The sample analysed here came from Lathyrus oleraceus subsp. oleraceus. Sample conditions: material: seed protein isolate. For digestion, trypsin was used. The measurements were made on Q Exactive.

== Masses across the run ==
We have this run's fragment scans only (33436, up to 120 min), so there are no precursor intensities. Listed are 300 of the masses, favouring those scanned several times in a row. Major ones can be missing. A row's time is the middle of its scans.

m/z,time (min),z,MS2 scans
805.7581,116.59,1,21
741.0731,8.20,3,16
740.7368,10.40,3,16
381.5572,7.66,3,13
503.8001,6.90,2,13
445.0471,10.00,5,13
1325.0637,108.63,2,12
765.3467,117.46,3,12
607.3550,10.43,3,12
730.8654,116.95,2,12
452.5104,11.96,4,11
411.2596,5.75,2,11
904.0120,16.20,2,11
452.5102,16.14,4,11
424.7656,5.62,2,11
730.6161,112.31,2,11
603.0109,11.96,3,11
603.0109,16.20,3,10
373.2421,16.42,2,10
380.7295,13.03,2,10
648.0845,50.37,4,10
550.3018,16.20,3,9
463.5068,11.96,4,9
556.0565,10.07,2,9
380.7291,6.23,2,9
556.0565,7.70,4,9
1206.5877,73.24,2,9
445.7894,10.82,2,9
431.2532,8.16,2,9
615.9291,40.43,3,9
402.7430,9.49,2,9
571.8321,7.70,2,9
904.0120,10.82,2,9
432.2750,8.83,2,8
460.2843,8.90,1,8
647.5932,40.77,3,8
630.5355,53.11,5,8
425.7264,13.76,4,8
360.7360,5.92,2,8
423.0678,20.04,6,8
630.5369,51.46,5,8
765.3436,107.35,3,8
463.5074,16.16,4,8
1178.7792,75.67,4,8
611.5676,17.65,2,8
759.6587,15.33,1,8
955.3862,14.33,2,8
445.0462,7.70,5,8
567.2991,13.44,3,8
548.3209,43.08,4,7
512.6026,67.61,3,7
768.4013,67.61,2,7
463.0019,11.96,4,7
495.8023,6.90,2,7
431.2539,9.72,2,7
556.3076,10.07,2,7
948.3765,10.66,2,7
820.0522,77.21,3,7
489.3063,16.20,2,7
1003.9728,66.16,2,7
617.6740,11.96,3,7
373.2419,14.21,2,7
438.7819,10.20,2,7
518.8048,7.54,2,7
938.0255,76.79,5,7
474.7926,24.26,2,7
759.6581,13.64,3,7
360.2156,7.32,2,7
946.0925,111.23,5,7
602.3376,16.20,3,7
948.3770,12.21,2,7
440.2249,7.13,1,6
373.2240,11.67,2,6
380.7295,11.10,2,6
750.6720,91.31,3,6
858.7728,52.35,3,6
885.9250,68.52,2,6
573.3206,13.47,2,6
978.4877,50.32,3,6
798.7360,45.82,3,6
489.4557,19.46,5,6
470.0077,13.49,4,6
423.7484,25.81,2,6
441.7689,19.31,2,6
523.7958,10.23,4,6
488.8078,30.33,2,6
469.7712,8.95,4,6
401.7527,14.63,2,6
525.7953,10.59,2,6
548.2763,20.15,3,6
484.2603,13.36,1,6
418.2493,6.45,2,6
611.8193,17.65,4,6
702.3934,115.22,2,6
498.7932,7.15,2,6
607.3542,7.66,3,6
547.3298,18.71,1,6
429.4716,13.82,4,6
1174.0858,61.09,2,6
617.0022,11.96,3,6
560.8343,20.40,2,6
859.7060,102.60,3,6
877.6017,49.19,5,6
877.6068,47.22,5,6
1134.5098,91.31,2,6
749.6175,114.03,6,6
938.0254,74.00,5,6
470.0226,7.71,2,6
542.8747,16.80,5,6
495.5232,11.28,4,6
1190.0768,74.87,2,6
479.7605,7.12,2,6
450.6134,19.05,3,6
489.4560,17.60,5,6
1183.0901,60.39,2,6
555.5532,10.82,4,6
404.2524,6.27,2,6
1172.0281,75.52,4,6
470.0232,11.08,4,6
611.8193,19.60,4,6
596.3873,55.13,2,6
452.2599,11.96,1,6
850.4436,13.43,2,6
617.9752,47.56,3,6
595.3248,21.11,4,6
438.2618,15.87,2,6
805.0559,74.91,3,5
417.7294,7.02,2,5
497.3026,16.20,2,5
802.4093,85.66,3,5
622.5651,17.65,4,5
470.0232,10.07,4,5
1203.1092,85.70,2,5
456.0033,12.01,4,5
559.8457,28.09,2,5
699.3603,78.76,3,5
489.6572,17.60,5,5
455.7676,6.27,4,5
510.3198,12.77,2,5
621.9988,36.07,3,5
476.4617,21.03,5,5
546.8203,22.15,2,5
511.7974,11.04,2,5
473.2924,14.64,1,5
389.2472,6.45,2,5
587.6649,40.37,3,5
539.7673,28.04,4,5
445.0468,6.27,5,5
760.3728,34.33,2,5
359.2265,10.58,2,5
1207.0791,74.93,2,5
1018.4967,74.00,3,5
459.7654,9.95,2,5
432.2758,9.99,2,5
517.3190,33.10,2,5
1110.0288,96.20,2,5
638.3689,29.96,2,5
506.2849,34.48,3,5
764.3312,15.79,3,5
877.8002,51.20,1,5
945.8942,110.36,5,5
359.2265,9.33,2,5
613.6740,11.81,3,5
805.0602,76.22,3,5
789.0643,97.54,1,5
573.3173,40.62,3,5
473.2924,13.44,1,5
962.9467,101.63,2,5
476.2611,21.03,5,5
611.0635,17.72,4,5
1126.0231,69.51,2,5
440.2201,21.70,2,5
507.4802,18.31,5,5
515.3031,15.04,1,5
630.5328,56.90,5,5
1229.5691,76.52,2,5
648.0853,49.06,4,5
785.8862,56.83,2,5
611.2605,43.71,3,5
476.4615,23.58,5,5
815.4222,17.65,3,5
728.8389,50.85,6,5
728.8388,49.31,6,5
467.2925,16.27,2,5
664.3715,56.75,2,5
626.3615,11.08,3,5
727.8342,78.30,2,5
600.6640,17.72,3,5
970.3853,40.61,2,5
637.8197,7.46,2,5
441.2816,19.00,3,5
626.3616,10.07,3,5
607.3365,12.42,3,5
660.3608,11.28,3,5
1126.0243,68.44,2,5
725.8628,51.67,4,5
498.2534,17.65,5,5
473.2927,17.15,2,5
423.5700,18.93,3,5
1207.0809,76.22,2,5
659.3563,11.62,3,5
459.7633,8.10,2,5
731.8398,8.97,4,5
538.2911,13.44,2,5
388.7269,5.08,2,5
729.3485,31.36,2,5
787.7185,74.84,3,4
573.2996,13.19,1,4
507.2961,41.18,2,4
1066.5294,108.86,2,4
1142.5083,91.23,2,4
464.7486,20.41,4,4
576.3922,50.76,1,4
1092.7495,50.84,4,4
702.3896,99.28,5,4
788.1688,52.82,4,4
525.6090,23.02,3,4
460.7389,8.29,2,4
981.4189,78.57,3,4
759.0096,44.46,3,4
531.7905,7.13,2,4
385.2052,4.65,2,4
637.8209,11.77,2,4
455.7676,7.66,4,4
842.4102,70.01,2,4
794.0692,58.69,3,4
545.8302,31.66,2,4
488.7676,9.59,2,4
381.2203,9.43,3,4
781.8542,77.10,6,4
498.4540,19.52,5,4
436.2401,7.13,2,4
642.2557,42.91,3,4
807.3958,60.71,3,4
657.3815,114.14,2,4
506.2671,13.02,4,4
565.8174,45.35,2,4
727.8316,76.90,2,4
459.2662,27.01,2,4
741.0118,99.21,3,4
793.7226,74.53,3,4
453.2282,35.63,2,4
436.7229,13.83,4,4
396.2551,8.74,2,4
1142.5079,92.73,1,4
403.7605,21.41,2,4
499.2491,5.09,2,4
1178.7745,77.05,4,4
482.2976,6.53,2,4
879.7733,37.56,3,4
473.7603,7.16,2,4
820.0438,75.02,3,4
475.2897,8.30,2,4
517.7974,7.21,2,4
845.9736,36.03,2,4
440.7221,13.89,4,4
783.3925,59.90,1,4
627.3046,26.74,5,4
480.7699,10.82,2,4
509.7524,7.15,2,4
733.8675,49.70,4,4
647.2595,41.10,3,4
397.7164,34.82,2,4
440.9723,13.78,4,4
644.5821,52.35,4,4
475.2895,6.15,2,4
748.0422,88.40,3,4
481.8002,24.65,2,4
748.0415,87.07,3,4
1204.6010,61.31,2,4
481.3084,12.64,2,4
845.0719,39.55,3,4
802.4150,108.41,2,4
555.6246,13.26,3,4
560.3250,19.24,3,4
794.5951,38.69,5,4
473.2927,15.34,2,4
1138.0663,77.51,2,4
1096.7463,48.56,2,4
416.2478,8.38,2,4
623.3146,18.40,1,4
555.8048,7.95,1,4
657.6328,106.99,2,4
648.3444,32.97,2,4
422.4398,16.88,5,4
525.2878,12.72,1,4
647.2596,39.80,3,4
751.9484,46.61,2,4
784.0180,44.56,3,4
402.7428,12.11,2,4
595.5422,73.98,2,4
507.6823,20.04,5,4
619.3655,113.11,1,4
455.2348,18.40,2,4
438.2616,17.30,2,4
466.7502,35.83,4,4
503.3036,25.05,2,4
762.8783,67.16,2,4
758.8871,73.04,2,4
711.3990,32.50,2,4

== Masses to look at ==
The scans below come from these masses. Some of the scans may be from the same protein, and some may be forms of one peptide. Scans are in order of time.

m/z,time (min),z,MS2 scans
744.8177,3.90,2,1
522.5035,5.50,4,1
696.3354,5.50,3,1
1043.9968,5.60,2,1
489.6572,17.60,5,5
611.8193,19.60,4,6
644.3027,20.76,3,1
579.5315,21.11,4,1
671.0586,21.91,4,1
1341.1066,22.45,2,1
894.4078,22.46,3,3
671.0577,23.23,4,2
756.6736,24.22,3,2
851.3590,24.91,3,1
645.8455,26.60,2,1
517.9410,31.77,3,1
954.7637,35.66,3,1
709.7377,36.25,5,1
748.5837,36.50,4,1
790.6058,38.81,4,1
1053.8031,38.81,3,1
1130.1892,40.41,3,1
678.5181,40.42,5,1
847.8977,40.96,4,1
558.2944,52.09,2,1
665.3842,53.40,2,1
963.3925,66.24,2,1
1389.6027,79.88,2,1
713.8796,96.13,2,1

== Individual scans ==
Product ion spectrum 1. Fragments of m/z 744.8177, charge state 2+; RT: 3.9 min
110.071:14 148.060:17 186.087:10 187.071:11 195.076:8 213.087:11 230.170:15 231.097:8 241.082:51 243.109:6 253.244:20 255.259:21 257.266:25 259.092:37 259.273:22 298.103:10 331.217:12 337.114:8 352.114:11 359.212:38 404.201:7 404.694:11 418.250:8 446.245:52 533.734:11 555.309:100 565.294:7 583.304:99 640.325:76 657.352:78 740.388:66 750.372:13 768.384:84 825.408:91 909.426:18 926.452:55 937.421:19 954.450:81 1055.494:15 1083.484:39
Matches:
1. (+229.16)-ESHGQGEEEEE, 99%
Peak identities: a3 (555.309); b3 (583.304); b6 (825.408); b5 (768.384); b7 (954.450); b4 (640.325); a5 (740.388); a7 (926.452); b2 (446.245); b8 (1083.484); b1 (359.212); y2-H2O (259.092); b7-NH3 (937.421); y1 (148.060); a8 (1055.494); cleaved tag (230.170); imm H (110.071); b5-H2O (750.372); a1 (331.217); int(GE) (187.071); b8-NH3++ (533.734); b6-NH3++ (404.694); int(GQ) (186.087); a2 (418.250); b3-H2O (565.294); b6-H2O++ (404.201); int(GQG) (243.109)

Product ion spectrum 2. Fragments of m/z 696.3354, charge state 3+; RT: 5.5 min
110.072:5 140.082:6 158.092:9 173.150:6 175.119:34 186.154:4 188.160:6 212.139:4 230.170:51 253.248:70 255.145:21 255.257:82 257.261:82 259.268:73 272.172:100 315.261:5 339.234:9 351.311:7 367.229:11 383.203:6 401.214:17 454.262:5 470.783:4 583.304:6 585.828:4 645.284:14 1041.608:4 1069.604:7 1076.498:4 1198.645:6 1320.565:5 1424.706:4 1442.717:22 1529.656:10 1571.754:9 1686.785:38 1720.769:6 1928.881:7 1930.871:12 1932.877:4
Matches:
1. (+229.16)-HSEK(+229.16)EEEDEDEPR, 99%
Peak identities: y2 (272.172); cleaved tag (230.170); b10 (1686.785); y1 (175.119); b8 (1442.717); y2-NH3 (255.145); y3 (401.214); y5 (645.284); b1 (367.229); b9 (1571.754); a1 (339.234); y1-NH3 (158.092); b5 (1069.604); y3-H2O (383.203); b3 (583.304); b6 (1198.645); y12 (1720.769); imm H (110.072); b2 (454.262); b8-H2O (1424.706); a5 (1041.608); b4++ (470.783)

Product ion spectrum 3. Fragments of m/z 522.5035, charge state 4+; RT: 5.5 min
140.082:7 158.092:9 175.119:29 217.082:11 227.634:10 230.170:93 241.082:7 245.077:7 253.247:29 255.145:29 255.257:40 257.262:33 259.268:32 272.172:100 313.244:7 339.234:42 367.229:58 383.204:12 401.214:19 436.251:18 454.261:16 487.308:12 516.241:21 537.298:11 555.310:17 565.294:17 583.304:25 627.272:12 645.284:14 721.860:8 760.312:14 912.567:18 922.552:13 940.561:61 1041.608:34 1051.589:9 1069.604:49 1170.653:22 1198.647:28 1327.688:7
The same neutral mass as scan 2, in a different charge state and at about the same time. Recurring here: scan 2's b2, b3, b5, b6, y1, y2, y3 and y5.
Matches:
1. (+229.16)-HSEK(+229.16)EEEDEDEPR, 99%
Peak identities: y2 (272.172); cleaved tag (230.170); b4 (940.561); b1 (367.229); b5 (1069.604); a1 (339.234); a5 (1041.608); y1 (175.119); y2-NH3 (255.145); b6 (1198.647); b3 (583.304); a6 (1170.653); y4 (516.241); y3 (401.214); a4 (912.567); b2-H2O (436.251); a3 (555.310); b3-H2O (565.294); b2 (454.261); y6 (760.312); y5 (645.284); b4-H2O (922.552); int(EK(+229.16)) (487.308); y5-H2O (627.272); y3-H2O (383.204); int(SE) (217.082); b2++ (227.634); b5-H2O (1051.589); y1-NH3 (158.092); b8++ (721.860); int(ED) (245.077); b7 (1327.688)

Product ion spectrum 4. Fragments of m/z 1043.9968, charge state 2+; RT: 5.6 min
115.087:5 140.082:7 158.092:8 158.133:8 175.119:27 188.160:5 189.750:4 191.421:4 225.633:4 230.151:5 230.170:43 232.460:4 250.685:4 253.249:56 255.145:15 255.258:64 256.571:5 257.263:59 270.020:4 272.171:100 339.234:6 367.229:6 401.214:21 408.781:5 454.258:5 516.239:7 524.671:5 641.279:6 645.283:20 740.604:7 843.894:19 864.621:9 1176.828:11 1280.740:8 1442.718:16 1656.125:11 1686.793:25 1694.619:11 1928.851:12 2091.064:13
The same neutral mass as scan 2, at another charge and at about the same time. The peaks in common include that scan's b1, b2, b8, b10, y1, y2, y3 and y5.
Matches:
1. (+229.16)-HSEK(+229.16)EEEDEDEPR, 99%
Peak identities: y2 (272.171); cleaved tag (230.170); y1 (175.119); b10 (1686.793); y3 (401.214); y5 (645.283); b10++ (843.894); b8 (1442.718); y2-NH3 (255.145); y1-NH3 (158.092); y4 (516.239); b1 (367.229); a1 (339.234); b2 (454.258)

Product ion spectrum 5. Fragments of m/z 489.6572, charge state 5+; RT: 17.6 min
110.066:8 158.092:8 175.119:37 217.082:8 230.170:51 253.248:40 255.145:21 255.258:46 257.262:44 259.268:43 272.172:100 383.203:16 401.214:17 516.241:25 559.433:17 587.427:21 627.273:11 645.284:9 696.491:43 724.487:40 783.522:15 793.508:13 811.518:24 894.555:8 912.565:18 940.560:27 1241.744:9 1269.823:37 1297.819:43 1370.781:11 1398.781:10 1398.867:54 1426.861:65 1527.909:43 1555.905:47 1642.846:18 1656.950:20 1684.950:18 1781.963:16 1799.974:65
Compared with scan 3, the neutral mass is about 357.26 Da heavier. Shared peaks include that scan's y1, y2, y3, y4 and y5. Shifted by that mass: scan 3's b1 to 724.487 (b2 here), b2 to 811.518 (b3 here), b3 to 940.560 (b4 here), b4 to 1297.819 (b5 here), b5 to 1426.861 (b6 here).
Matches:
1. (+229.16)-K(+229.16)HSEK(+229.16)EEEDEDEPR, 99%
Peak identities: y2 (272.172); b9 (1799.974); b6 (1426.861); a6 (1398.867); cleaved tag (230.170); b7 (1555.905); b5 (1297.819); a7 (1527.909); a2 (696.491); b2 (724.487); y1 (175.119); a5 (1269.823); b4 (940.560); y4 (516.241); b3 (811.518); b1 (587.427); y2-NH3 (255.145); a8 (1656.950); b8 (1684.950); a4 (912.565); y3 (401.214); a1 (559.433); b9-H2O (1781.963); y3-H2O (383.203); a3 (783.522); b3-H2O (793.508); y5-H2O (627.273); y5 (645.284); y1-NH3 (158.092); int(SE) (217.082)

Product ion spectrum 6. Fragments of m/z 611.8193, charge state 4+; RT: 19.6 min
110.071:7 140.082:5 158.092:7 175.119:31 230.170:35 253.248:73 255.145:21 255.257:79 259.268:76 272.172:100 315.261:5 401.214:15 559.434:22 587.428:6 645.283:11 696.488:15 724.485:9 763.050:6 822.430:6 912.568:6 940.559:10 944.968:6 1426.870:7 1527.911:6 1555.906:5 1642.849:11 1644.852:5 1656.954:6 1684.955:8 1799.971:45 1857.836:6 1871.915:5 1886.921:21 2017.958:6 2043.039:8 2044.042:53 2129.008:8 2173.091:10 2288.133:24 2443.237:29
The same neutral mass as scan 5, in a different charge state, but 2 min later. Shared peaks include scan 5's b6, b7, b8, b9, y1, y2, y3 and y5.
Matches:
1. (+229.16)-K(+229.16)HSEK(+229.16)EEEDEDEPR, 99%
Peak identities: y2 (272.172); b11 (2044.042); b9 (1799.971); cleaved tag (230.170); y1 (175.119); a1 (559.434); y2-NH3 (255.145); a2 (696.488); y3 (401.214); y5 (645.283); b4 (940.559); b12 (2173.091); b2 (724.485); b8 (1684.955); b6 (1426.870); y1-NH3 (158.092); imm H (110.071); a4 (912.568); a8 (1656.954); b1 (587.428); y13 (1857.836); a7 (1527.911); b7 (1555.906)

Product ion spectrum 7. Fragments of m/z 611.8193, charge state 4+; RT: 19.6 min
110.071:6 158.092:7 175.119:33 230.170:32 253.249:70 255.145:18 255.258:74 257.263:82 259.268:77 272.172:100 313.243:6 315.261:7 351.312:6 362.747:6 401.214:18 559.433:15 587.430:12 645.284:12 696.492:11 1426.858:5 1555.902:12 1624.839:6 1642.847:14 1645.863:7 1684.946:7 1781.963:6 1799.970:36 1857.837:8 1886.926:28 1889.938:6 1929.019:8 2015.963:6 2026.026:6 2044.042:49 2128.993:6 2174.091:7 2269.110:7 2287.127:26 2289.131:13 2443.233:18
Same precursor as scan 6 and at about the same time. Shared peaks include that scan's b8, b9, b11, y1, y2, y3, y5 and y13.
Matches:
1. (+229.16)-K(+229.16)HSEK(+229.16)EEEDEDEPR, 99%
Peak identities: y2 (272.172); b11 (2044.042); b9 (1799.970); y1 (175.119); cleaved tag (230.170); y2-NH3 (255.145); y3 (401.214); a1 (559.433); y5 (645.284); b1 (587.430); b7 (1555.902); a2 (696.492); y13 (1857.837); b10 (1929.019); y1-NH3 (158.092); b8 (1684.946); b9-H2O (1781.963); imm H (110.071); b11-H2O (2026.026); b2++ (362.747); b6 (1426.858)

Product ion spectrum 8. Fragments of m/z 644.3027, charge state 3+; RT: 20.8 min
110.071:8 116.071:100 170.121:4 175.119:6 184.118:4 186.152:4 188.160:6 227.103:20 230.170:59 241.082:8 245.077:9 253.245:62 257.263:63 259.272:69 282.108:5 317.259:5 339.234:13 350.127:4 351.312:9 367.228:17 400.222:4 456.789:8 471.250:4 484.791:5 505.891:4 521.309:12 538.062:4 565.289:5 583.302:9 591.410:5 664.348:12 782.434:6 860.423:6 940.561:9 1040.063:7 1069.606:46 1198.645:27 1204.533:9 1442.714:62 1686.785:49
Compared with scan 4, this peptide measures about 156.09 Da lighter. Recurring here: scan 4's b1, b8 and b10.
Matches:
1. (+229.16)-HSEK(+229.16)EEEDEDEP, 99%
Peak identities: y1 (116.071); b8 (1442.714); cleaved tag (230.170); b10 (1686.785); b5 (1069.606); b6 (1198.645); y2-H2O (227.103); b1 (367.228); a1 (339.234); b7++ (664.348); b4 (940.561); int(ED) (245.077); b3 (583.302); imm H (110.071); b3-H2O (565.289); b1++ (184.118)

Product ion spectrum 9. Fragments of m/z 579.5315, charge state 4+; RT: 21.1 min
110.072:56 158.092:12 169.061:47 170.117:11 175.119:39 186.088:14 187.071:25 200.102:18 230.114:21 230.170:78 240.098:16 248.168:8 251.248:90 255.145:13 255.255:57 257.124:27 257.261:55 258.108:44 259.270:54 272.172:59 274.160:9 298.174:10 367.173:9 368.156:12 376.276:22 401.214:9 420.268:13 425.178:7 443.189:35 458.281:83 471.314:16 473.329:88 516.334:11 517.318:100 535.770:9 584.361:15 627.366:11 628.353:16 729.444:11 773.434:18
Matches:
1. (+229.16)-K(+100.02)HSEK(+229.16)EEEDEDEPR, 40%
2. none of these, 60%
Peak identities: b1 (458.281); cleaved tag (230.170); y2 (272.172); imm H (110.072); y1 (175.119); y2-NH3 (255.145); y1-NH3 (158.092); b2++ (298.174); y3 (401.214)

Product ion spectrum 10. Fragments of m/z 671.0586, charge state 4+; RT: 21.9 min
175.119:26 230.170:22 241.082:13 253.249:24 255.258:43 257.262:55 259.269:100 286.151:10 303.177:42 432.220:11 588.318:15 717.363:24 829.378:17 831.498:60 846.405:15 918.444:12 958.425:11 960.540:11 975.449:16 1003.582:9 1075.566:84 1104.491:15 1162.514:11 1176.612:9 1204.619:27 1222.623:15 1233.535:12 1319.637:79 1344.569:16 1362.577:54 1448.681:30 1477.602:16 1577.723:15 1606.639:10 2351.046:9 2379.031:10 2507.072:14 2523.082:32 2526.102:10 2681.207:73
Matches:
1. (+229.16)-K(+229.16)EDEDEDEEEEEEREQR, 99%
Peak identities: b5 (1075.566); b7 (1319.637); precursor (2681.207); b3 (831.498); y10 (1362.577); y2 (303.177); b8 (1448.681); b6 (1204.619); y1 (175.119); y5 (717.363); cleaved tag (230.170); y6-NH3 (829.378); y10-H2O (1344.569); y7 (975.449); y11 (1477.602); y8 (1104.491); b9 (1577.723); y4 (588.318); y6 (846.405); b16 (2507.072); y9 (1233.535); b4 (960.540); y3 (432.220); y7-NH3 (958.425); y2-NH3 (286.151); y12 (1606.639); b15 (2379.031); a15 (2351.046); a6 (1176.612)

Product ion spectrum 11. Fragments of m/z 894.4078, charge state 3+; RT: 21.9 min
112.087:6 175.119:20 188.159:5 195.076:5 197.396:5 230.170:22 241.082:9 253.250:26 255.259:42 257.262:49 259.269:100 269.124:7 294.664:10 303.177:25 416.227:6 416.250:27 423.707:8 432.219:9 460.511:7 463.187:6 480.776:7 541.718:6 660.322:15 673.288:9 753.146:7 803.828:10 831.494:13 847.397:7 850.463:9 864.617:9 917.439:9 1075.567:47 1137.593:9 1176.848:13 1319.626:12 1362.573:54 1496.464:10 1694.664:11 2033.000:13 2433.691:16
Same neutral mass as scan 10, in a different charge state and at about the same time. The peaks in common include that scan's b3, b5, b7, y1, y2, y3 and y10.
Matches:
1. (+229.16)-K(+229.16)EDEDEDEEEEEEREQR, 99%
Peak identities: y10 (1362.573); b5 (1075.567); b3++ (416.250); y2 (303.177); cleaved tag (230.170); y1 (175.119); b7++ (660.322); b3 (831.494); b7 (1319.626); y4++ (294.664); y12++ (803.828); y3 (432.219); y6++ (423.707); b4++ (480.776); imm R-NH3 (112.087)

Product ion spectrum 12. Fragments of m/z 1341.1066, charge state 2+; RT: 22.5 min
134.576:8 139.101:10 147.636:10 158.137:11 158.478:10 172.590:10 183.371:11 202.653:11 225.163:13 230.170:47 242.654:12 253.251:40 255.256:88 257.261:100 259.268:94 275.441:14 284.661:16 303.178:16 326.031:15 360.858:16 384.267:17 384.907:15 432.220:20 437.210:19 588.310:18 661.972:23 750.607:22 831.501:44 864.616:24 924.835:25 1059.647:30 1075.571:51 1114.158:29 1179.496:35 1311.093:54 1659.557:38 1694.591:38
The same neutral mass as scan 11, in a different charge state. Shared peaks include that scan's b3, b5, y2 and y3.
Matches:
1. (+229.16)-K(+229.16)EDEDEDEEEEEEREQR, 90%
Peak identities: b5 (1075.571); cleaved tag (230.170); b3 (831.501); y3 (432.220); y2 (303.178)

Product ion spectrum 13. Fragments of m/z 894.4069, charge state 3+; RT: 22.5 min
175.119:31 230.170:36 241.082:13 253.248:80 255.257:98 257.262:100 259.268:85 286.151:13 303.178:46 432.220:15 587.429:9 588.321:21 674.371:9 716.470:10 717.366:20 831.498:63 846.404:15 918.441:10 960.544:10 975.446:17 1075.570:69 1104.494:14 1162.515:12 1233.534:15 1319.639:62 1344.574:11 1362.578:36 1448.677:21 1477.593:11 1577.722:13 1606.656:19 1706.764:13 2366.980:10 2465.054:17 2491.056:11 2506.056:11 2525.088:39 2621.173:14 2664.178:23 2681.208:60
Same neutral mass as scan 12, in a different charge state and at about the same time. The peaks in common include that scan's b3, b5, y2 and y3.
Matches:
1. (+229.16)-K(+229.16)EDEDEDEEEEEEREQR, 99%
Peak identities: b5 (1075.570); b3 (831.498); b7 (1319.639); precursor (2681.208); y2 (303.178); cleaved tag (230.170); y10 (1362.578); y1 (175.119); b8 (1448.677); y4 (588.321); y5 (717.366); y12 (1606.656); y7 (975.446); y6 (846.404); y9 (1233.534); y3 (432.220); y8 (1104.494); b10 (1706.764); y2-NH3 (286.151); b9 (1577.722); y10-H2O (1344.574); y11 (1477.593); b2 (716.470); b4 (960.544); b1 (587.429)

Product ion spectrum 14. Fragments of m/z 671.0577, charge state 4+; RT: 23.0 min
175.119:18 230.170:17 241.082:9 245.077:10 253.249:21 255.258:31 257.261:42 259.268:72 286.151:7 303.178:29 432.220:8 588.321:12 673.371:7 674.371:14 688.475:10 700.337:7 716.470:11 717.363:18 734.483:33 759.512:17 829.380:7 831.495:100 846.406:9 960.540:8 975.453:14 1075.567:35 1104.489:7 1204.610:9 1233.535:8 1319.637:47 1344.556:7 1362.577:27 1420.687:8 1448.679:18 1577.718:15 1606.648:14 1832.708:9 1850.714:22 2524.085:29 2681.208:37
Same neutral mass as scan 11, at another charge. The peaks in common include that scan's b3, b5, b7, y1, y2, y3 and y10.
Matches:
1. (+229.16)-K(+229.16)EDEDEDEEEEEEREQR, 99%
Peak identities: b3 (831.495); b7 (1319.637); precursor (2681.208); b5 (1075.567); y2 (303.178); y10 (1362.577); y14 (1850.714); y5 (717.363); b8 (1448.679); y1 (175.119); cleaved tag (230.170); b9 (1577.718); y7 (975.453); y12 (1606.648); y4 (588.321); b2 (716.470); a2 (688.475); int(ED) (245.077); y14-H2O (1832.708); y6 (846.406); b6 (1204.610); y3 (432.220); y9 (1233.535); b4 (960.540); a8 (1420.687); y8 (1104.489); y2-NH3 (286.151); y10-H2O (1344.556); y6-NH3 (829.380); y5-NH3 (700.337)

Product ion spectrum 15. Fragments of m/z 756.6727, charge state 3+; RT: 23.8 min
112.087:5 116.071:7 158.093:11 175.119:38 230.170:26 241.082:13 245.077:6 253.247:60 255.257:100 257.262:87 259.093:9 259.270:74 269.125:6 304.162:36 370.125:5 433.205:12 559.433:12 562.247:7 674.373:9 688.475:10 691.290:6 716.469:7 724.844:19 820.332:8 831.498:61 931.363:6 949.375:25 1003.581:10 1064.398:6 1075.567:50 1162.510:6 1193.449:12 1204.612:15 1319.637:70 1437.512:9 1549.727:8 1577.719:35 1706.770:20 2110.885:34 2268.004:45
Relative to scan 13, this peptide measures about 413.20 Da lighter. Recurring here: that scan's b2, b3, b5, b7, b9, b10 and y1. Shifted by that mass: that scan's y5 to 304.162 (y2 here), y6 to 433.205 (y3 here), y7 to 562.247 (y4 here), y8 to 691.290 (y5 here), y9 to 820.332 (y6 here).
Matches:
1. (+229.16)-K(+229.16)EDEDEDEEEEEER, 99%
Peak identities: b7 (1319.637); b3 (831.498); b5 (1075.567); precursor (2268.004); y1 (175.119); y2 (304.162); b9 (1577.719); cleaved tag (230.170); y7 (949.375); b10 (1706.770); b8++ (724.844); b6 (1204.612); int(EE-H2O) (241.082); y3 (433.205); y9 (1193.449); a1 (559.433); y1-NH3 (158.093); a2 (688.475); int(EE) (259.093); y11 (1437.512); y6 (820.332); a9 (1549.727); b2 (716.469); y4 (562.247); y7-H2O (931.363); y8 (1064.398); y5 (691.290); int(ED) (245.077); imm R-NH3 (112.087)

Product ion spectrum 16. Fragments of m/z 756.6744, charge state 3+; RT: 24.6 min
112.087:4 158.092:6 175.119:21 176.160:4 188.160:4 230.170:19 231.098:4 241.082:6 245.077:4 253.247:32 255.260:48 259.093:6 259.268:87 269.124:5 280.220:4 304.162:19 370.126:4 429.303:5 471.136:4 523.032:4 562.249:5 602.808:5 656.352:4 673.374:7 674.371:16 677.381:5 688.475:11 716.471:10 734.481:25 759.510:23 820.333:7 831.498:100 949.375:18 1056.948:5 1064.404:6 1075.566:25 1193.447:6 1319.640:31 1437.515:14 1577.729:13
The same precursor as scan 15. Shared peaks include scan 15's y1, y2, y4, y6, y7, y8, y9 and y11.
Matches:
1. (+229.16)-K(+229.16)EDEDEDEEEEEER, 99%
Peak identities: b3 (831.498); b7 (1319.640); b5 (1075.566); y1 (175.119); cleaved tag (230.170); y2 (304.162); y7 (949.375); y11 (1437.515); b9 (1577.729); a2 (688.475); b2 (716.471); y6 (820.333); int(EE) (259.093); y9 (1193.447); y1-NH3 (158.092); y8 (1064.404); int(EE-H2O) (241.082); b6++ (602.808); y4 (562.249); imm R-NH3 (112.087); int(ED) (245.077); int(EE-CO) (231.098)

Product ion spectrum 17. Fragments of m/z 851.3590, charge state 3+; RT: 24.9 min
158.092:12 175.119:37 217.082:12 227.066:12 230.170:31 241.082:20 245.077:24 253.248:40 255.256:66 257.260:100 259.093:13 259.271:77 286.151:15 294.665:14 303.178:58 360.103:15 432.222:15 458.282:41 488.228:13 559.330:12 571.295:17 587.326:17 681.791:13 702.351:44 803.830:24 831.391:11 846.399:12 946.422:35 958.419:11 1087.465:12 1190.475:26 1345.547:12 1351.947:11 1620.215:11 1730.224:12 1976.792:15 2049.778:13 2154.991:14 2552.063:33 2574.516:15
Relative to scan 12, the neutral mass is about 129.14 Da lighter. Shared peaks include scan 12's y2 and y3. Moved by the same mass: that scan's b3 to 702.351, b5 to 946.422.
Matches:
1. (+229.16)-K(+100.02)EDEDEDEEEEEEREQR, 90%
Peak identities: y2 (303.178); b3 (702.351); b1 (458.282); y1 (175.119); b5 (946.422); precursor (2552.063); cleaved tag (230.170); y12++ (803.830); int(ED) (245.077); int(EE-H2O) (241.082); y4-NH3 (571.295); b2 (587.326); y3 (432.222); y2-NH3 (286.151); int(DED) (360.103); y4++ (294.665); y7++ (488.228); int(EE) (259.093); y10++ (681.791); y1-NH3 (158.092); y6 (846.399); a2 (559.330); int(ED-H2O) (227.066); y10-NH3 (1345.547); int(ED-CO) (217.082); y8-NH3 (1087.465); b4 (831.391); y7-NH3 (958.419)

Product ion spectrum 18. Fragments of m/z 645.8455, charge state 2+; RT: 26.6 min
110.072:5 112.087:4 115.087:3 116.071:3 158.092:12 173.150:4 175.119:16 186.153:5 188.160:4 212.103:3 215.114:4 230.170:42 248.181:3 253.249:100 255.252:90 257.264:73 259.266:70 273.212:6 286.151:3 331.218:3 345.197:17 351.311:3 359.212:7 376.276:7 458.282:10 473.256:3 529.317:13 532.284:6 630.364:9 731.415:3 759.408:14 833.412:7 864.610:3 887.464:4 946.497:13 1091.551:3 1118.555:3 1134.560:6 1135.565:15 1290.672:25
Matches:
1. (+229.16)-DLATEQTAGR, 99%
Peak identities: cleaved tag (230.170); b1 (345.197); y1 (175.119); b5 (759.408); b3 (529.317); y9 (946.497); y1-NH3 (158.092); b2 (458.282); b4 (630.364); y8 (833.412); y5 (532.284); b6 (887.464); y2-NH3 (215.114); imm R-NH3 (112.087); a5 (731.415); y3-NH3 (286.151)

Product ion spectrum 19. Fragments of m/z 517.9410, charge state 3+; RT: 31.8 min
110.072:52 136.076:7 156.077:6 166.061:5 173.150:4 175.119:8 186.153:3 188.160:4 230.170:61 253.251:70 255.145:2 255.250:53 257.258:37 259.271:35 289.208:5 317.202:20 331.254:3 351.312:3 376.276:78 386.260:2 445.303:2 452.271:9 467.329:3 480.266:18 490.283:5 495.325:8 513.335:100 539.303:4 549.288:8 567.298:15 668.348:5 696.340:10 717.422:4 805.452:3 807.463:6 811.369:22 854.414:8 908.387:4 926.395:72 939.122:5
Matches:
1. (+229.16)-SYSEDDIHK(+229.16), 99%
Peak identities: y2 (513.335); y1 (376.276); b6 (926.395); cleaved tag (230.170); imm H (110.072); b5 (811.369); b1 (317.202); b2 (480.266); b3 (567.298); b4 (696.340); a2 (452.271); b3-H2O (549.288); y2-H2O (495.325); imm Y (136.076); a4 (668.348); a1 (289.208); a3 (539.303); b6-H2O (908.387)

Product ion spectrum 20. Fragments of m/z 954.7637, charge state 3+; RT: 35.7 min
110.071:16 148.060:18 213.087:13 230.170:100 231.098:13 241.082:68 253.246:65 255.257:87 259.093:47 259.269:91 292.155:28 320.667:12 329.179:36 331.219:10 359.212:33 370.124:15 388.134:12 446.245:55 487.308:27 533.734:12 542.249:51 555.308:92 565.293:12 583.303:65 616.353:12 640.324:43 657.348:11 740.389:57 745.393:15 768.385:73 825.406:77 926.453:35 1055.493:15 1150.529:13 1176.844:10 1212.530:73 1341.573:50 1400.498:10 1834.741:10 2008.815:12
Compared with scan 1, this peptide measures about 1373.65 Da heavier. Shared peaks include scan 1's b1, b2, b3, b4, b5, b6 and y1.
Matches:
1. (+229.16)-ESHGQGEEEEELEK(+229.16)EEEEEE, 99%
Peak identities: cleaved tag (230.170); a3 (555.308); b6 (825.406); b9 (1212.530); b5 (768.385); b3 (583.303); a5 (740.389); b2 (446.245); b8++ (542.249); b10 (1341.573); y2-H2O (259.093); b4 (640.324); b1 (359.212); b3++ (292.155); int(EK(+229.16)) (487.308); y1 (148.060); imm H (110.071); int(EK(+229.16)EE) (745.393); y7 (1150.529); b8-NH3++ (533.734); int(EK(+229.16)E) (616.353); b4++ (320.667); y3-H2O (388.134); b3-H2O (565.293); a1 (331.219)

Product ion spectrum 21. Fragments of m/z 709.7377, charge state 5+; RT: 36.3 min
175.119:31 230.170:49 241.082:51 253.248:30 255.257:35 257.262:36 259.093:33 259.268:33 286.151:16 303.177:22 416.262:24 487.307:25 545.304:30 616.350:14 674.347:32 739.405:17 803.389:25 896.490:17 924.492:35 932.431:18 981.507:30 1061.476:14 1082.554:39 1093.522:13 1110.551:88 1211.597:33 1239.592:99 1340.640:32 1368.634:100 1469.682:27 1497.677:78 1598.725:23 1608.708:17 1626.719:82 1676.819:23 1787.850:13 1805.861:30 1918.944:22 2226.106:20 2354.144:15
Matches:
1. (+229.16)-RESHGQGEEEEELEK(+229.16)EEEEEEEIQR, 99%
Peak identities: b10 (1368.634); b9 (1239.592); b8 (1110.551); b12 (1626.719); b11 (1497.677); int(EE-H2O) (241.082); cleaved tag (230.170); a8 (1082.554); b6 (924.492); a9 (1211.597); int(EE) (259.093); a10 (1340.640); y5 (674.347); y1 (175.119); y4 (545.304); b7 (981.507); y12 (1805.861); a11 (1469.682); y6 (803.389); int(EK(+229.16)) (487.307); y3 (416.262); a12 (1598.725); y11 (1676.819); y2 (303.177); y13 (1918.944); b15 (2226.106); y7 (932.431); b4 (739.405); a6 (896.490); b12-H2O (1608.708); y2-NH3 (286.151); int(EK(+229.16)E) (616.350); y8 (1061.476); y12-H2O (1787.850); b8-NH3 (1093.522)

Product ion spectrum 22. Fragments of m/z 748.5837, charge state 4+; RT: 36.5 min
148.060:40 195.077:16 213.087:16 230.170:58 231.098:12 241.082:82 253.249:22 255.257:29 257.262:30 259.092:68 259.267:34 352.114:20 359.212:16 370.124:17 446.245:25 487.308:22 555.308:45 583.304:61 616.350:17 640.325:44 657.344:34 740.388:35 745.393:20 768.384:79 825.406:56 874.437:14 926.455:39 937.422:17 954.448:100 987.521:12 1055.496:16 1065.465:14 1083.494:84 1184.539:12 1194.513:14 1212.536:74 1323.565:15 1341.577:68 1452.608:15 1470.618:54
Compared with scan 20, this peptide measures about 129.04 Da heavier. The peaks in common include scan 20's b2, b3, b4, b5, b6, b9, b10 and y1.
Matches:
1. (+229.16)-ESHGQGEEEEELEK(+229.16)EEEEEEE, 99%
Peak identities: b7 (954.448); b8 (1083.494); b5 (768.384); b9 (1212.536); y2-H2O (259.092); b10 (1341.577); b3 (583.304); cleaved tag (230.170); b6 (825.406); b11 (1470.618); a3 (555.308); b4 (640.325); y1 (148.060); a7 (926.455); a5 (740.388); b2 (446.245); int(EK(+229.16)) (487.308); int(EK(+229.16)EE) (745.393); b7-NH3 (937.422); int(EK(+229.16)E) (616.350); b1 (359.212); a8 (1055.496); b10-H2O (1323.565); b11-H2O (1452.608); b9-H2O (1194.513); a9 (1184.539)

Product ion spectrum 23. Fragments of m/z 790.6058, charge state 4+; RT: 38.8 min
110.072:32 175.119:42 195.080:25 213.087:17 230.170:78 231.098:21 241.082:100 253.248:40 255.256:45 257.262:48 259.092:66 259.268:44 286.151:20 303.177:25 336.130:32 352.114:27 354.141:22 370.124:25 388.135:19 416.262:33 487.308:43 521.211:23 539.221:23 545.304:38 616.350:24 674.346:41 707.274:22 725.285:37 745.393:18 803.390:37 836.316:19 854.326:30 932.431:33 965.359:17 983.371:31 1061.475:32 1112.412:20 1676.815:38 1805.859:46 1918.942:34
Against scan 21, the neutral mass is about 385.26 Da lighter. Shared peaks include scan 21's y4, y5, y6, y7, y8, y11, y12 and y13. Shifted by that mass: that scan's b4 to 354.141 (b3 here), b6 to 539.221 (b5 here), b8 to 725.285 (b7 here), b9 to 854.326 (b8 here), b10 to 983.371 (b9 here).
Matches:
1. ESHGQGEEEEELEK(+229.16)EEEEEEEIQR, 99%
Peak identities: int(EE-H2O) (241.082); cleaved tag (230.170); int(EE) (259.092); y12 (1805.859); int(EK(+229.16)) (487.308); y1 (175.119); y5 (674.346); y4 (545.304); y11 (1676.815); y6 (803.390); b7 (725.285); y13 (1918.942); y7 (932.431); y3 (416.262); b3-H2O (336.130); imm H (110.072); y8 (1061.475); b9 (983.371); b8 (854.326); int(EEE-H2O) (370.124); y2 (303.177); int(EK(+229.16)E) (616.350); b5-H2O (521.211); b5 (539.221); b3 (354.141); b7-H2O (707.274); int(EE-CO) (231.098); y2-NH3 (286.151); b10 (1112.412); b8-H2O (836.316); int(EEE) (388.135); int(EK(+229.16)EE) (745.393); b9-H2O (965.359)

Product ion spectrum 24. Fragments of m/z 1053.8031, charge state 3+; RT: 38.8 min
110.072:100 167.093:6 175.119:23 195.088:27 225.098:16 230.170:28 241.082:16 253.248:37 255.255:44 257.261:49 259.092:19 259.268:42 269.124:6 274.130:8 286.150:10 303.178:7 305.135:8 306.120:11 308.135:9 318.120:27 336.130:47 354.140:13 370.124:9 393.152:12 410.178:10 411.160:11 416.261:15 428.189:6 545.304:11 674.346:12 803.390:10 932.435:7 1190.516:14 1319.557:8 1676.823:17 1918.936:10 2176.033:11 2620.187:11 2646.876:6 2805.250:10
The same neutral mass as scan 23, in a different charge state and at about the same time. The peaks in common include that scan's y2, y3, y4, y5, y6, y7, y11 and y13.
Matches:
1. ESHGQGEEEEELEK(+229.16)EEEEEEEIQR, 99%
Peak identities: imm H (110.072); b3-H2O (336.130); cleaved tag (230.170); int(HG) (195.088); y1 (175.119); int(EE) (259.092); y11 (1676.823); int(SH) (225.098); int(EE-H2O) (241.082); y3 (416.261); y9 (1190.516); b3 (354.140); y5 (674.346); b4-H2O (393.152); y4 (545.304); b4 (411.160); y13 (1918.936); y2-NH3 (286.150); y6 (803.390); int(SHGQ) (410.178); y10 (1319.557); y7 (932.435); y2 (303.178); int(HG-CO) (167.093)

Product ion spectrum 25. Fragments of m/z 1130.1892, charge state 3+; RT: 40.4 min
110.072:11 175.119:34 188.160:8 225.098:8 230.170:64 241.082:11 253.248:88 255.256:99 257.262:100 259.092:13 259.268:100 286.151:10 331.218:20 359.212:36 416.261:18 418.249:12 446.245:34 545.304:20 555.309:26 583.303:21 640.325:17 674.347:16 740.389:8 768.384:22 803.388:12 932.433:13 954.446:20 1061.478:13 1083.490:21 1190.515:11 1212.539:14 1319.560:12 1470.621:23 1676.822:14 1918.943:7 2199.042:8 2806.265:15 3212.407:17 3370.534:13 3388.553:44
Compared with scan 23, this peptide measures about 229.15 Da heavier. Recurring here: scan 23's y3, y4, y5, y6, y7, y8, y11 and y13. Shifted by that mass: that scan's b3 to 583.303, b5 to 768.384, b7 to 954.446, b8 to 1083.490, b9 to 1212.539.
Matches:
1. (+229.16)-ESHGQGEEEEELEK(+229.16)EEEEEEEIQR, 99%
Peak identities: cleaved tag (230.170); precursor (3388.553); b1 (359.212); y1 (175.119); b2 (446.245); a3 (555.309); b11 (1470.621); b5 (768.384); b3 (583.303); b8 (1083.490); y4 (545.304); b7 (954.446); a1 (331.218); y3 (416.261); b4 (640.325); y5 (674.347); y21 (2806.265); y11 (1676.822); b9 (1212.539); y8 (1061.478); int(EE) (259.092); y7 (932.433); y6 (803.388); y10 (1319.560); a2 (418.249); int(EE-H2O) (241.082); imm H (110.072); y9 (1190.515); y2-NH3 (286.151); a5 (740.389); b15 (2199.042); int(SH) (225.098); y13 (1918.943)

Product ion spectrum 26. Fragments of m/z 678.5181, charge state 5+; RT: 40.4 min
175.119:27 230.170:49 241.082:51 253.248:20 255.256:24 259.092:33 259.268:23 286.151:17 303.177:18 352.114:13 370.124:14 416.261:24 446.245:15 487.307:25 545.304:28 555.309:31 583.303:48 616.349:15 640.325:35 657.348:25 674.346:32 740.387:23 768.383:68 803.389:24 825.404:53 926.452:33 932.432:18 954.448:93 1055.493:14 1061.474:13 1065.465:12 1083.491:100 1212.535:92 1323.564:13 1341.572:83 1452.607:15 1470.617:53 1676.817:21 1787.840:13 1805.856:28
The same neutral mass as scan 25, at another charge and at about the same time. The peaks in common include scan 25's y1, y3, y4, y5, y6, y7, y8 and y11.
Matches:
1. (+229.16)-ESHGQGEEEEELEK(+229.16)EEEEEEEIQR, 99%
Peak identities: b8 (1083.491); b7 (954.448); b9 (1212.535); b10 (1341.572); b5 (768.383); b6 (825.404); b11 (1470.617); int(EE-H2O) (241.082); cleaved tag (230.170); b3 (583.303); b4 (640.325); int(EE) (259.092); a7 (926.452); y5 (674.346); a3 (555.309); y4 (545.304); y12 (1805.856); y1 (175.119); int(EK(+229.16)) (487.307); y3 (416.261); y6 (803.389); a5 (740.387); y11 (1676.817); y2 (303.177); y7 (932.432); y2-NH3 (286.151); int(EK(+229.16)E) (616.349); b2 (446.245); b11-H2O (1452.607); a8 (1055.493); y8 (1061.474); y12-H2O (1787.840); b10-H2O (1323.564)

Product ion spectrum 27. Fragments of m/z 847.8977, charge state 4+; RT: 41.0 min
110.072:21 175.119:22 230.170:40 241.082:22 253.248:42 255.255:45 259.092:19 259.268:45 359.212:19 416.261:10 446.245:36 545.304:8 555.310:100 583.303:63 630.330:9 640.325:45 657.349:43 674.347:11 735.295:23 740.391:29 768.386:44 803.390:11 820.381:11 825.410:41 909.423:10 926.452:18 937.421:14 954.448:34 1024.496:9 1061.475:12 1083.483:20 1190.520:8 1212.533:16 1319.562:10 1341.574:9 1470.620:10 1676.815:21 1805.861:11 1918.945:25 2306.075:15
Same neutral mass as scan 26, at another charge. Shared peaks include scan 26's y1, y3, y4, y5, y6, y8, y11 and y12.
Matches:
1. (+229.16)-ESHGQGEEEEELEK(+229.16)EEEEEEEIQR, 99%
Peak identities: a3 (555.310); b3 (583.303); b4 (640.325); b5 (768.386); b6 (825.410); cleaved tag (230.170); b2 (446.245); b7 (954.448); a5 (740.391); y13 (1918.945); y1 (175.119); int(EE-H2O) (241.082); imm H (110.072); y11 (1676.815); b8 (1083.483); b1 (359.212); int(EE) (259.092); a7 (926.452); b9 (1212.533); y16 (2306.075); b7-NH3 (937.421); y8 (1061.475); y6 (803.390); y12 (1805.861); y5 (674.347); y3 (416.261); b11 (1470.620); y10 (1319.562); y14++ (1024.496); b10 (1341.574); y4 (545.304); y9 (1190.520)

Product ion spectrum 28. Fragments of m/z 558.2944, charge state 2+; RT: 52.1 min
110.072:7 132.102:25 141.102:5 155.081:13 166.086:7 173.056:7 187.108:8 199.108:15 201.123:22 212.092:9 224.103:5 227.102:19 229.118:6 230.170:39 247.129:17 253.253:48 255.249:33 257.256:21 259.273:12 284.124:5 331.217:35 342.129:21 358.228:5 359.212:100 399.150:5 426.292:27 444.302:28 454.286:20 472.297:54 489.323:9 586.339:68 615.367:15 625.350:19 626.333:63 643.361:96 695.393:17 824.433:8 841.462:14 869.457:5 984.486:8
Matches:
1. (+229.16)-EINGPEDL, 99%
Peak identities: b1 (359.212); b4 (643.361); b3 (586.339); b4-NH3 (626.333); b2 (472.297); cleaved tag (230.170); a1 (331.217); a2 (444.302); y1 (132.102); int(PED) (342.129); b2-H2O (454.286); b4-H2O (625.350); int(PE) (227.102); y2 (247.129); int(PE-CO) (199.108); a4 (615.367); a6 (841.462); int(GP) (155.081); b7 (984.486); y2-H2O (229.118); b6 (869.457); int(GPED) (399.150); int(GPE) (284.124)

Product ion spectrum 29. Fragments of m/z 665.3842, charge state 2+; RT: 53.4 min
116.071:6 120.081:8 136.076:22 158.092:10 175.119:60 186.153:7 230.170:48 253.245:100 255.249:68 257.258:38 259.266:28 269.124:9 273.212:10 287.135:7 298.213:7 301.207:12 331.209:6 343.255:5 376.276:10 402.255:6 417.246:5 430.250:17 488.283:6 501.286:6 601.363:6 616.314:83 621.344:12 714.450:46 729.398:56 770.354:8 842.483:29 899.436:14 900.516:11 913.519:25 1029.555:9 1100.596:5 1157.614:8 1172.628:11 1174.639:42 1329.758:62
Matches:
1. (+229.16)-AEADILAIER, 99%
Peak identities: b4 (616.314); precursor (1329.758); y1 (175.119); b5 (729.398); cleaved tag (230.170); y6 (714.450); b6 (842.483); b7 (913.519); b2 (430.250); b1 (301.207); y8 (900.516); y1-NH3 (158.092); a1 (273.212); y9 (1029.555); y2-NH3 (287.135); int(ILA) (298.213); a2 (402.255); y5 (601.363); y4 (488.283); b3 (501.286); y3 (417.246)

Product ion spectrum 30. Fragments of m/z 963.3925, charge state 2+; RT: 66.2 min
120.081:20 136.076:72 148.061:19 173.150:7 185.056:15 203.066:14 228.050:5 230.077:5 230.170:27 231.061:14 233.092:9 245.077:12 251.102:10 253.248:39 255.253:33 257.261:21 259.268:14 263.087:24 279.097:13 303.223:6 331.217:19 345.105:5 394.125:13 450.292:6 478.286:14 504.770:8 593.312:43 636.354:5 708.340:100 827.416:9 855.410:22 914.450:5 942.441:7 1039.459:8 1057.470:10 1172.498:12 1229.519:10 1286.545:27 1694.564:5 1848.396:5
Matches:
1. (+229.16)-TFDDFSDDGGVYDDE, 99%
Peak identities: b4 (708.340); imm Y (136.076); b3 (593.312); b10 (1286.545); cleaved tag (230.170); y2 (263.087); b5 (855.410); imm F (120.081); y1 (148.061); b1 (331.217); int(SD-H2O) (185.056); int(SD) (203.066); int(DD) (231.061); b2 (478.286); int(YD) (279.097); int(YDD) (394.125); b8 (1172.498); y2-H2O (245.077); b9 (1229.519); int(YD-CO) (251.102); b7 (1057.470); a5 (827.416); b7-H2O (1039.459); b6 (942.441); a1 (303.223); a2 (450.292); int(DGG) (230.077); a6 (914.450); int(DDGG) (345.105)

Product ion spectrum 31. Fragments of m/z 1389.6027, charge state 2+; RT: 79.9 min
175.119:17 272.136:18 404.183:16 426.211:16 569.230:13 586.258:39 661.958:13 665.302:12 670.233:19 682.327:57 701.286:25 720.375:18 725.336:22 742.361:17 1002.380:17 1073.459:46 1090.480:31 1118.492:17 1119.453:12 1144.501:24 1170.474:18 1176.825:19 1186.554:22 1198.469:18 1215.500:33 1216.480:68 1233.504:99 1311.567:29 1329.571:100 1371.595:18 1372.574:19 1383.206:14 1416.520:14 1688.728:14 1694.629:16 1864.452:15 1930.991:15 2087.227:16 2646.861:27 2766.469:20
Matches: none found

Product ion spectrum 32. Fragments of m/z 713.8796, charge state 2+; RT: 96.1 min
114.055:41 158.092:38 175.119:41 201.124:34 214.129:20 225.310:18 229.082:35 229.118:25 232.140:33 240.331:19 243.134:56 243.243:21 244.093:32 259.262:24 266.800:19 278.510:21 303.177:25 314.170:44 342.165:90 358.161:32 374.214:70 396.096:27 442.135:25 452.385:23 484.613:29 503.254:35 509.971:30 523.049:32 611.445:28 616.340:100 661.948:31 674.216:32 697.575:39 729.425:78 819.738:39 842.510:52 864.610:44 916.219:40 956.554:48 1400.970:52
Matches:
1. (+42.01)-ADLENLLLEAAGR, 99%
Peak identities: y6 (616.340); b3 (342.165); y7 (729.425); y4 (374.214); int(LE) (243.134); y8 (842.510); y9 (956.554); a3 (314.170); b1 (114.055); y1 (175.119); y1-NH3 (158.092); b2 (229.082); y5 (503.254); int(DL-CO) (201.124); y2 (232.140); int(EN) (244.093); int(DLE) (358.161); y3 (303.177); int(DL) (229.118); y2-H2O (214.129)

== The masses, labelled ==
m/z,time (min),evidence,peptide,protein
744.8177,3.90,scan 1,(+229.16)-ESHGQGEEEEE,Cupin type-1 domain-containing protein (A0A9D4W9W0)
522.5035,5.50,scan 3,(+229.16)-HSEK(+229.16)EEEDEDEPR,Cupin type-1 domain-containing protein (A0A9D4W9W0)
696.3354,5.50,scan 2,(+229.16)-HSEK(+229.16)EEEDEDEPR,Cupin type-1 domain-containing protein (A0A9D4W9W0)
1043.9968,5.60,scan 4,(+229.16)-HSEK(+229.16)EEEDEDEPR,Cupin type-1 domain-containing protein (A0A9D4W9W0)
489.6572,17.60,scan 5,(+229.16)-K(+229.16)HSEK(+229.16)EEEDEDEPR,Cupin type-1 domain-containing protein (A0A9D4W9W0)
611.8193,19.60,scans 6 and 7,(+229.16)-K(+229.16)HSEK(+229.16)EEEDEDEPR,Cupin type-1 domain-containing protein (A0A9D4W9W0)
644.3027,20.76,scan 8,(+229.16)-HSEK(+229.16)EEEDEDEP,Cupin type-1 domain-containing protein (A0A9D4W9W0)
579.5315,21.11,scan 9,(+229.16)-K(+100.02)HSEK(+229.16)EEEDEDEPR (only a guess),"Cupin type-1 domain-containing protein (A0A9D4W9W0), if the peptide is right"
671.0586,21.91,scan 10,(+229.16)-K(+229.16)EDEDEDEEEEEEREQR,Cupin type-1 domain-containing protein (A0A9D4W9W0)
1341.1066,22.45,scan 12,(+229.16)-K(+229.16)EDEDEDEEEEEEREQR,Cupin type-1 domain-containing protein (A0A9D4W9W0)
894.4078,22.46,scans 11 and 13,(+229.16)-K(+229.16)EDEDEDEEEEEEREQR,Cupin type-1 domain-containing protein (A0A9D4W9W0)
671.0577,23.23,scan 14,(+229.16)-K(+229.16)EDEDEDEEEEEEREQR,Cupin type-1 domain-containing protein (A0A9D4W9W0)
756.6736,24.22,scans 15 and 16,(+229.16)-K(+229.16)EDEDEDEEEEEER,Cupin type-1 domain-containing protein (A0A9D4W9W0)
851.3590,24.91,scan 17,(+229.16)-K(+100.02)EDEDEDEEEEEEREQR,Cupin type-1 domain-containing protein (A0A9D4W9W0)
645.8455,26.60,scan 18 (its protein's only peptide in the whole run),(+229.16)-DLATEQTAGR,Uncharacterized protein (A0A9D4VKG7) (rests on one peptide)
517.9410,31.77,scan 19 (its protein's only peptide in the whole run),(+229.16)-SYSEDDIHK(+229.16),YTH domain-containing family protein (A0A9D4VL77) (rests on one peptide)
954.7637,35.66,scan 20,(+229.16)-ESHGQGEEEEELEK(+229.16)EEEEEE,Cupin type-1 domain-containing protein (A0A9D4W9W0)
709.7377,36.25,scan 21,(+229.16)-RESHGQGEEEEELEK(+229.16)EEEEEEEIQR,Cupin type-1 domain-containing protein (A0A9D4W9W0)
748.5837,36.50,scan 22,(+229.16)-ESHGQGEEEEELEK(+229.16)EEEEEEE,Cupin type-1 domain-containing protein (A0A9D4W9W0)
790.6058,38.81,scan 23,ESHGQGEEEEELEK(+229.16)EEEEEEEIQR,Cupin type-1 domain-containing protein (A0A9D4W9W0)
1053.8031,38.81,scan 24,ESHGQGEEEEELEK(+229.16)EEEEEEEIQR,Cupin type-1 domain-containing protein (A0A9D4W9W0)
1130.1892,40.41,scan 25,(+229.16)-ESHGQGEEEEELEK(+229.16)EEEEEEEIQR,Cupin type-1 domain-containing protein (A0A9D4W9W0)
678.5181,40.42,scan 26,(+229.16)-ESHGQGEEEEELEK(+229.16)EEEEEEEIQR,Cupin type-1 domain-containing protein (A0A9D4W9W0)
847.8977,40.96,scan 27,(+229.16)-ESHGQGEEEEELEK(+229.16)EEEEEEEIQR,Cupin type-1 domain-containing protein (A0A9D4W9W0)
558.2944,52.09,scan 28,(+229.16)-EINGPEDL,UTP--glucose-1-phosphate uridylyltransferase (A0A9D4Y9Y0)
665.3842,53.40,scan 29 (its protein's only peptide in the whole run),(+229.16)-AEADILAIER,NEDD8-activating enzyme E1 regulatory subunit (A0A9D4VTM4) (rests on one peptide)
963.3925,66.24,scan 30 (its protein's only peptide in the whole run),(+229.16)-TFDDFSDDGGVYDDE,Ethylene-responsive transcription factor 13 (A0A9D5BKB0) (rests on one peptide)
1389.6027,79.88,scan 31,not assigned,-
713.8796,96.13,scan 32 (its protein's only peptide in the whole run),(+42.01)-ADLENLLLEAAGR,Protein RTF1 (A0A9D4ZWL3) (rests on one peptide)

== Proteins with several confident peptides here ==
- Scans 1, 2, 3, 4, 5, 6, 7, 8, 10, 11, 12, 13, 14, 15, 16, 17, 20, 21, 22, 23, 24, 25, 26 and 27: 10 peptides of Cupin type-1 domain-containing protein (KIW84_063801, A0A9D4W9W0). These scans cover residues 308-324, 327-340 and 357-381 of its 566 residues. Scan 9 may belong here too.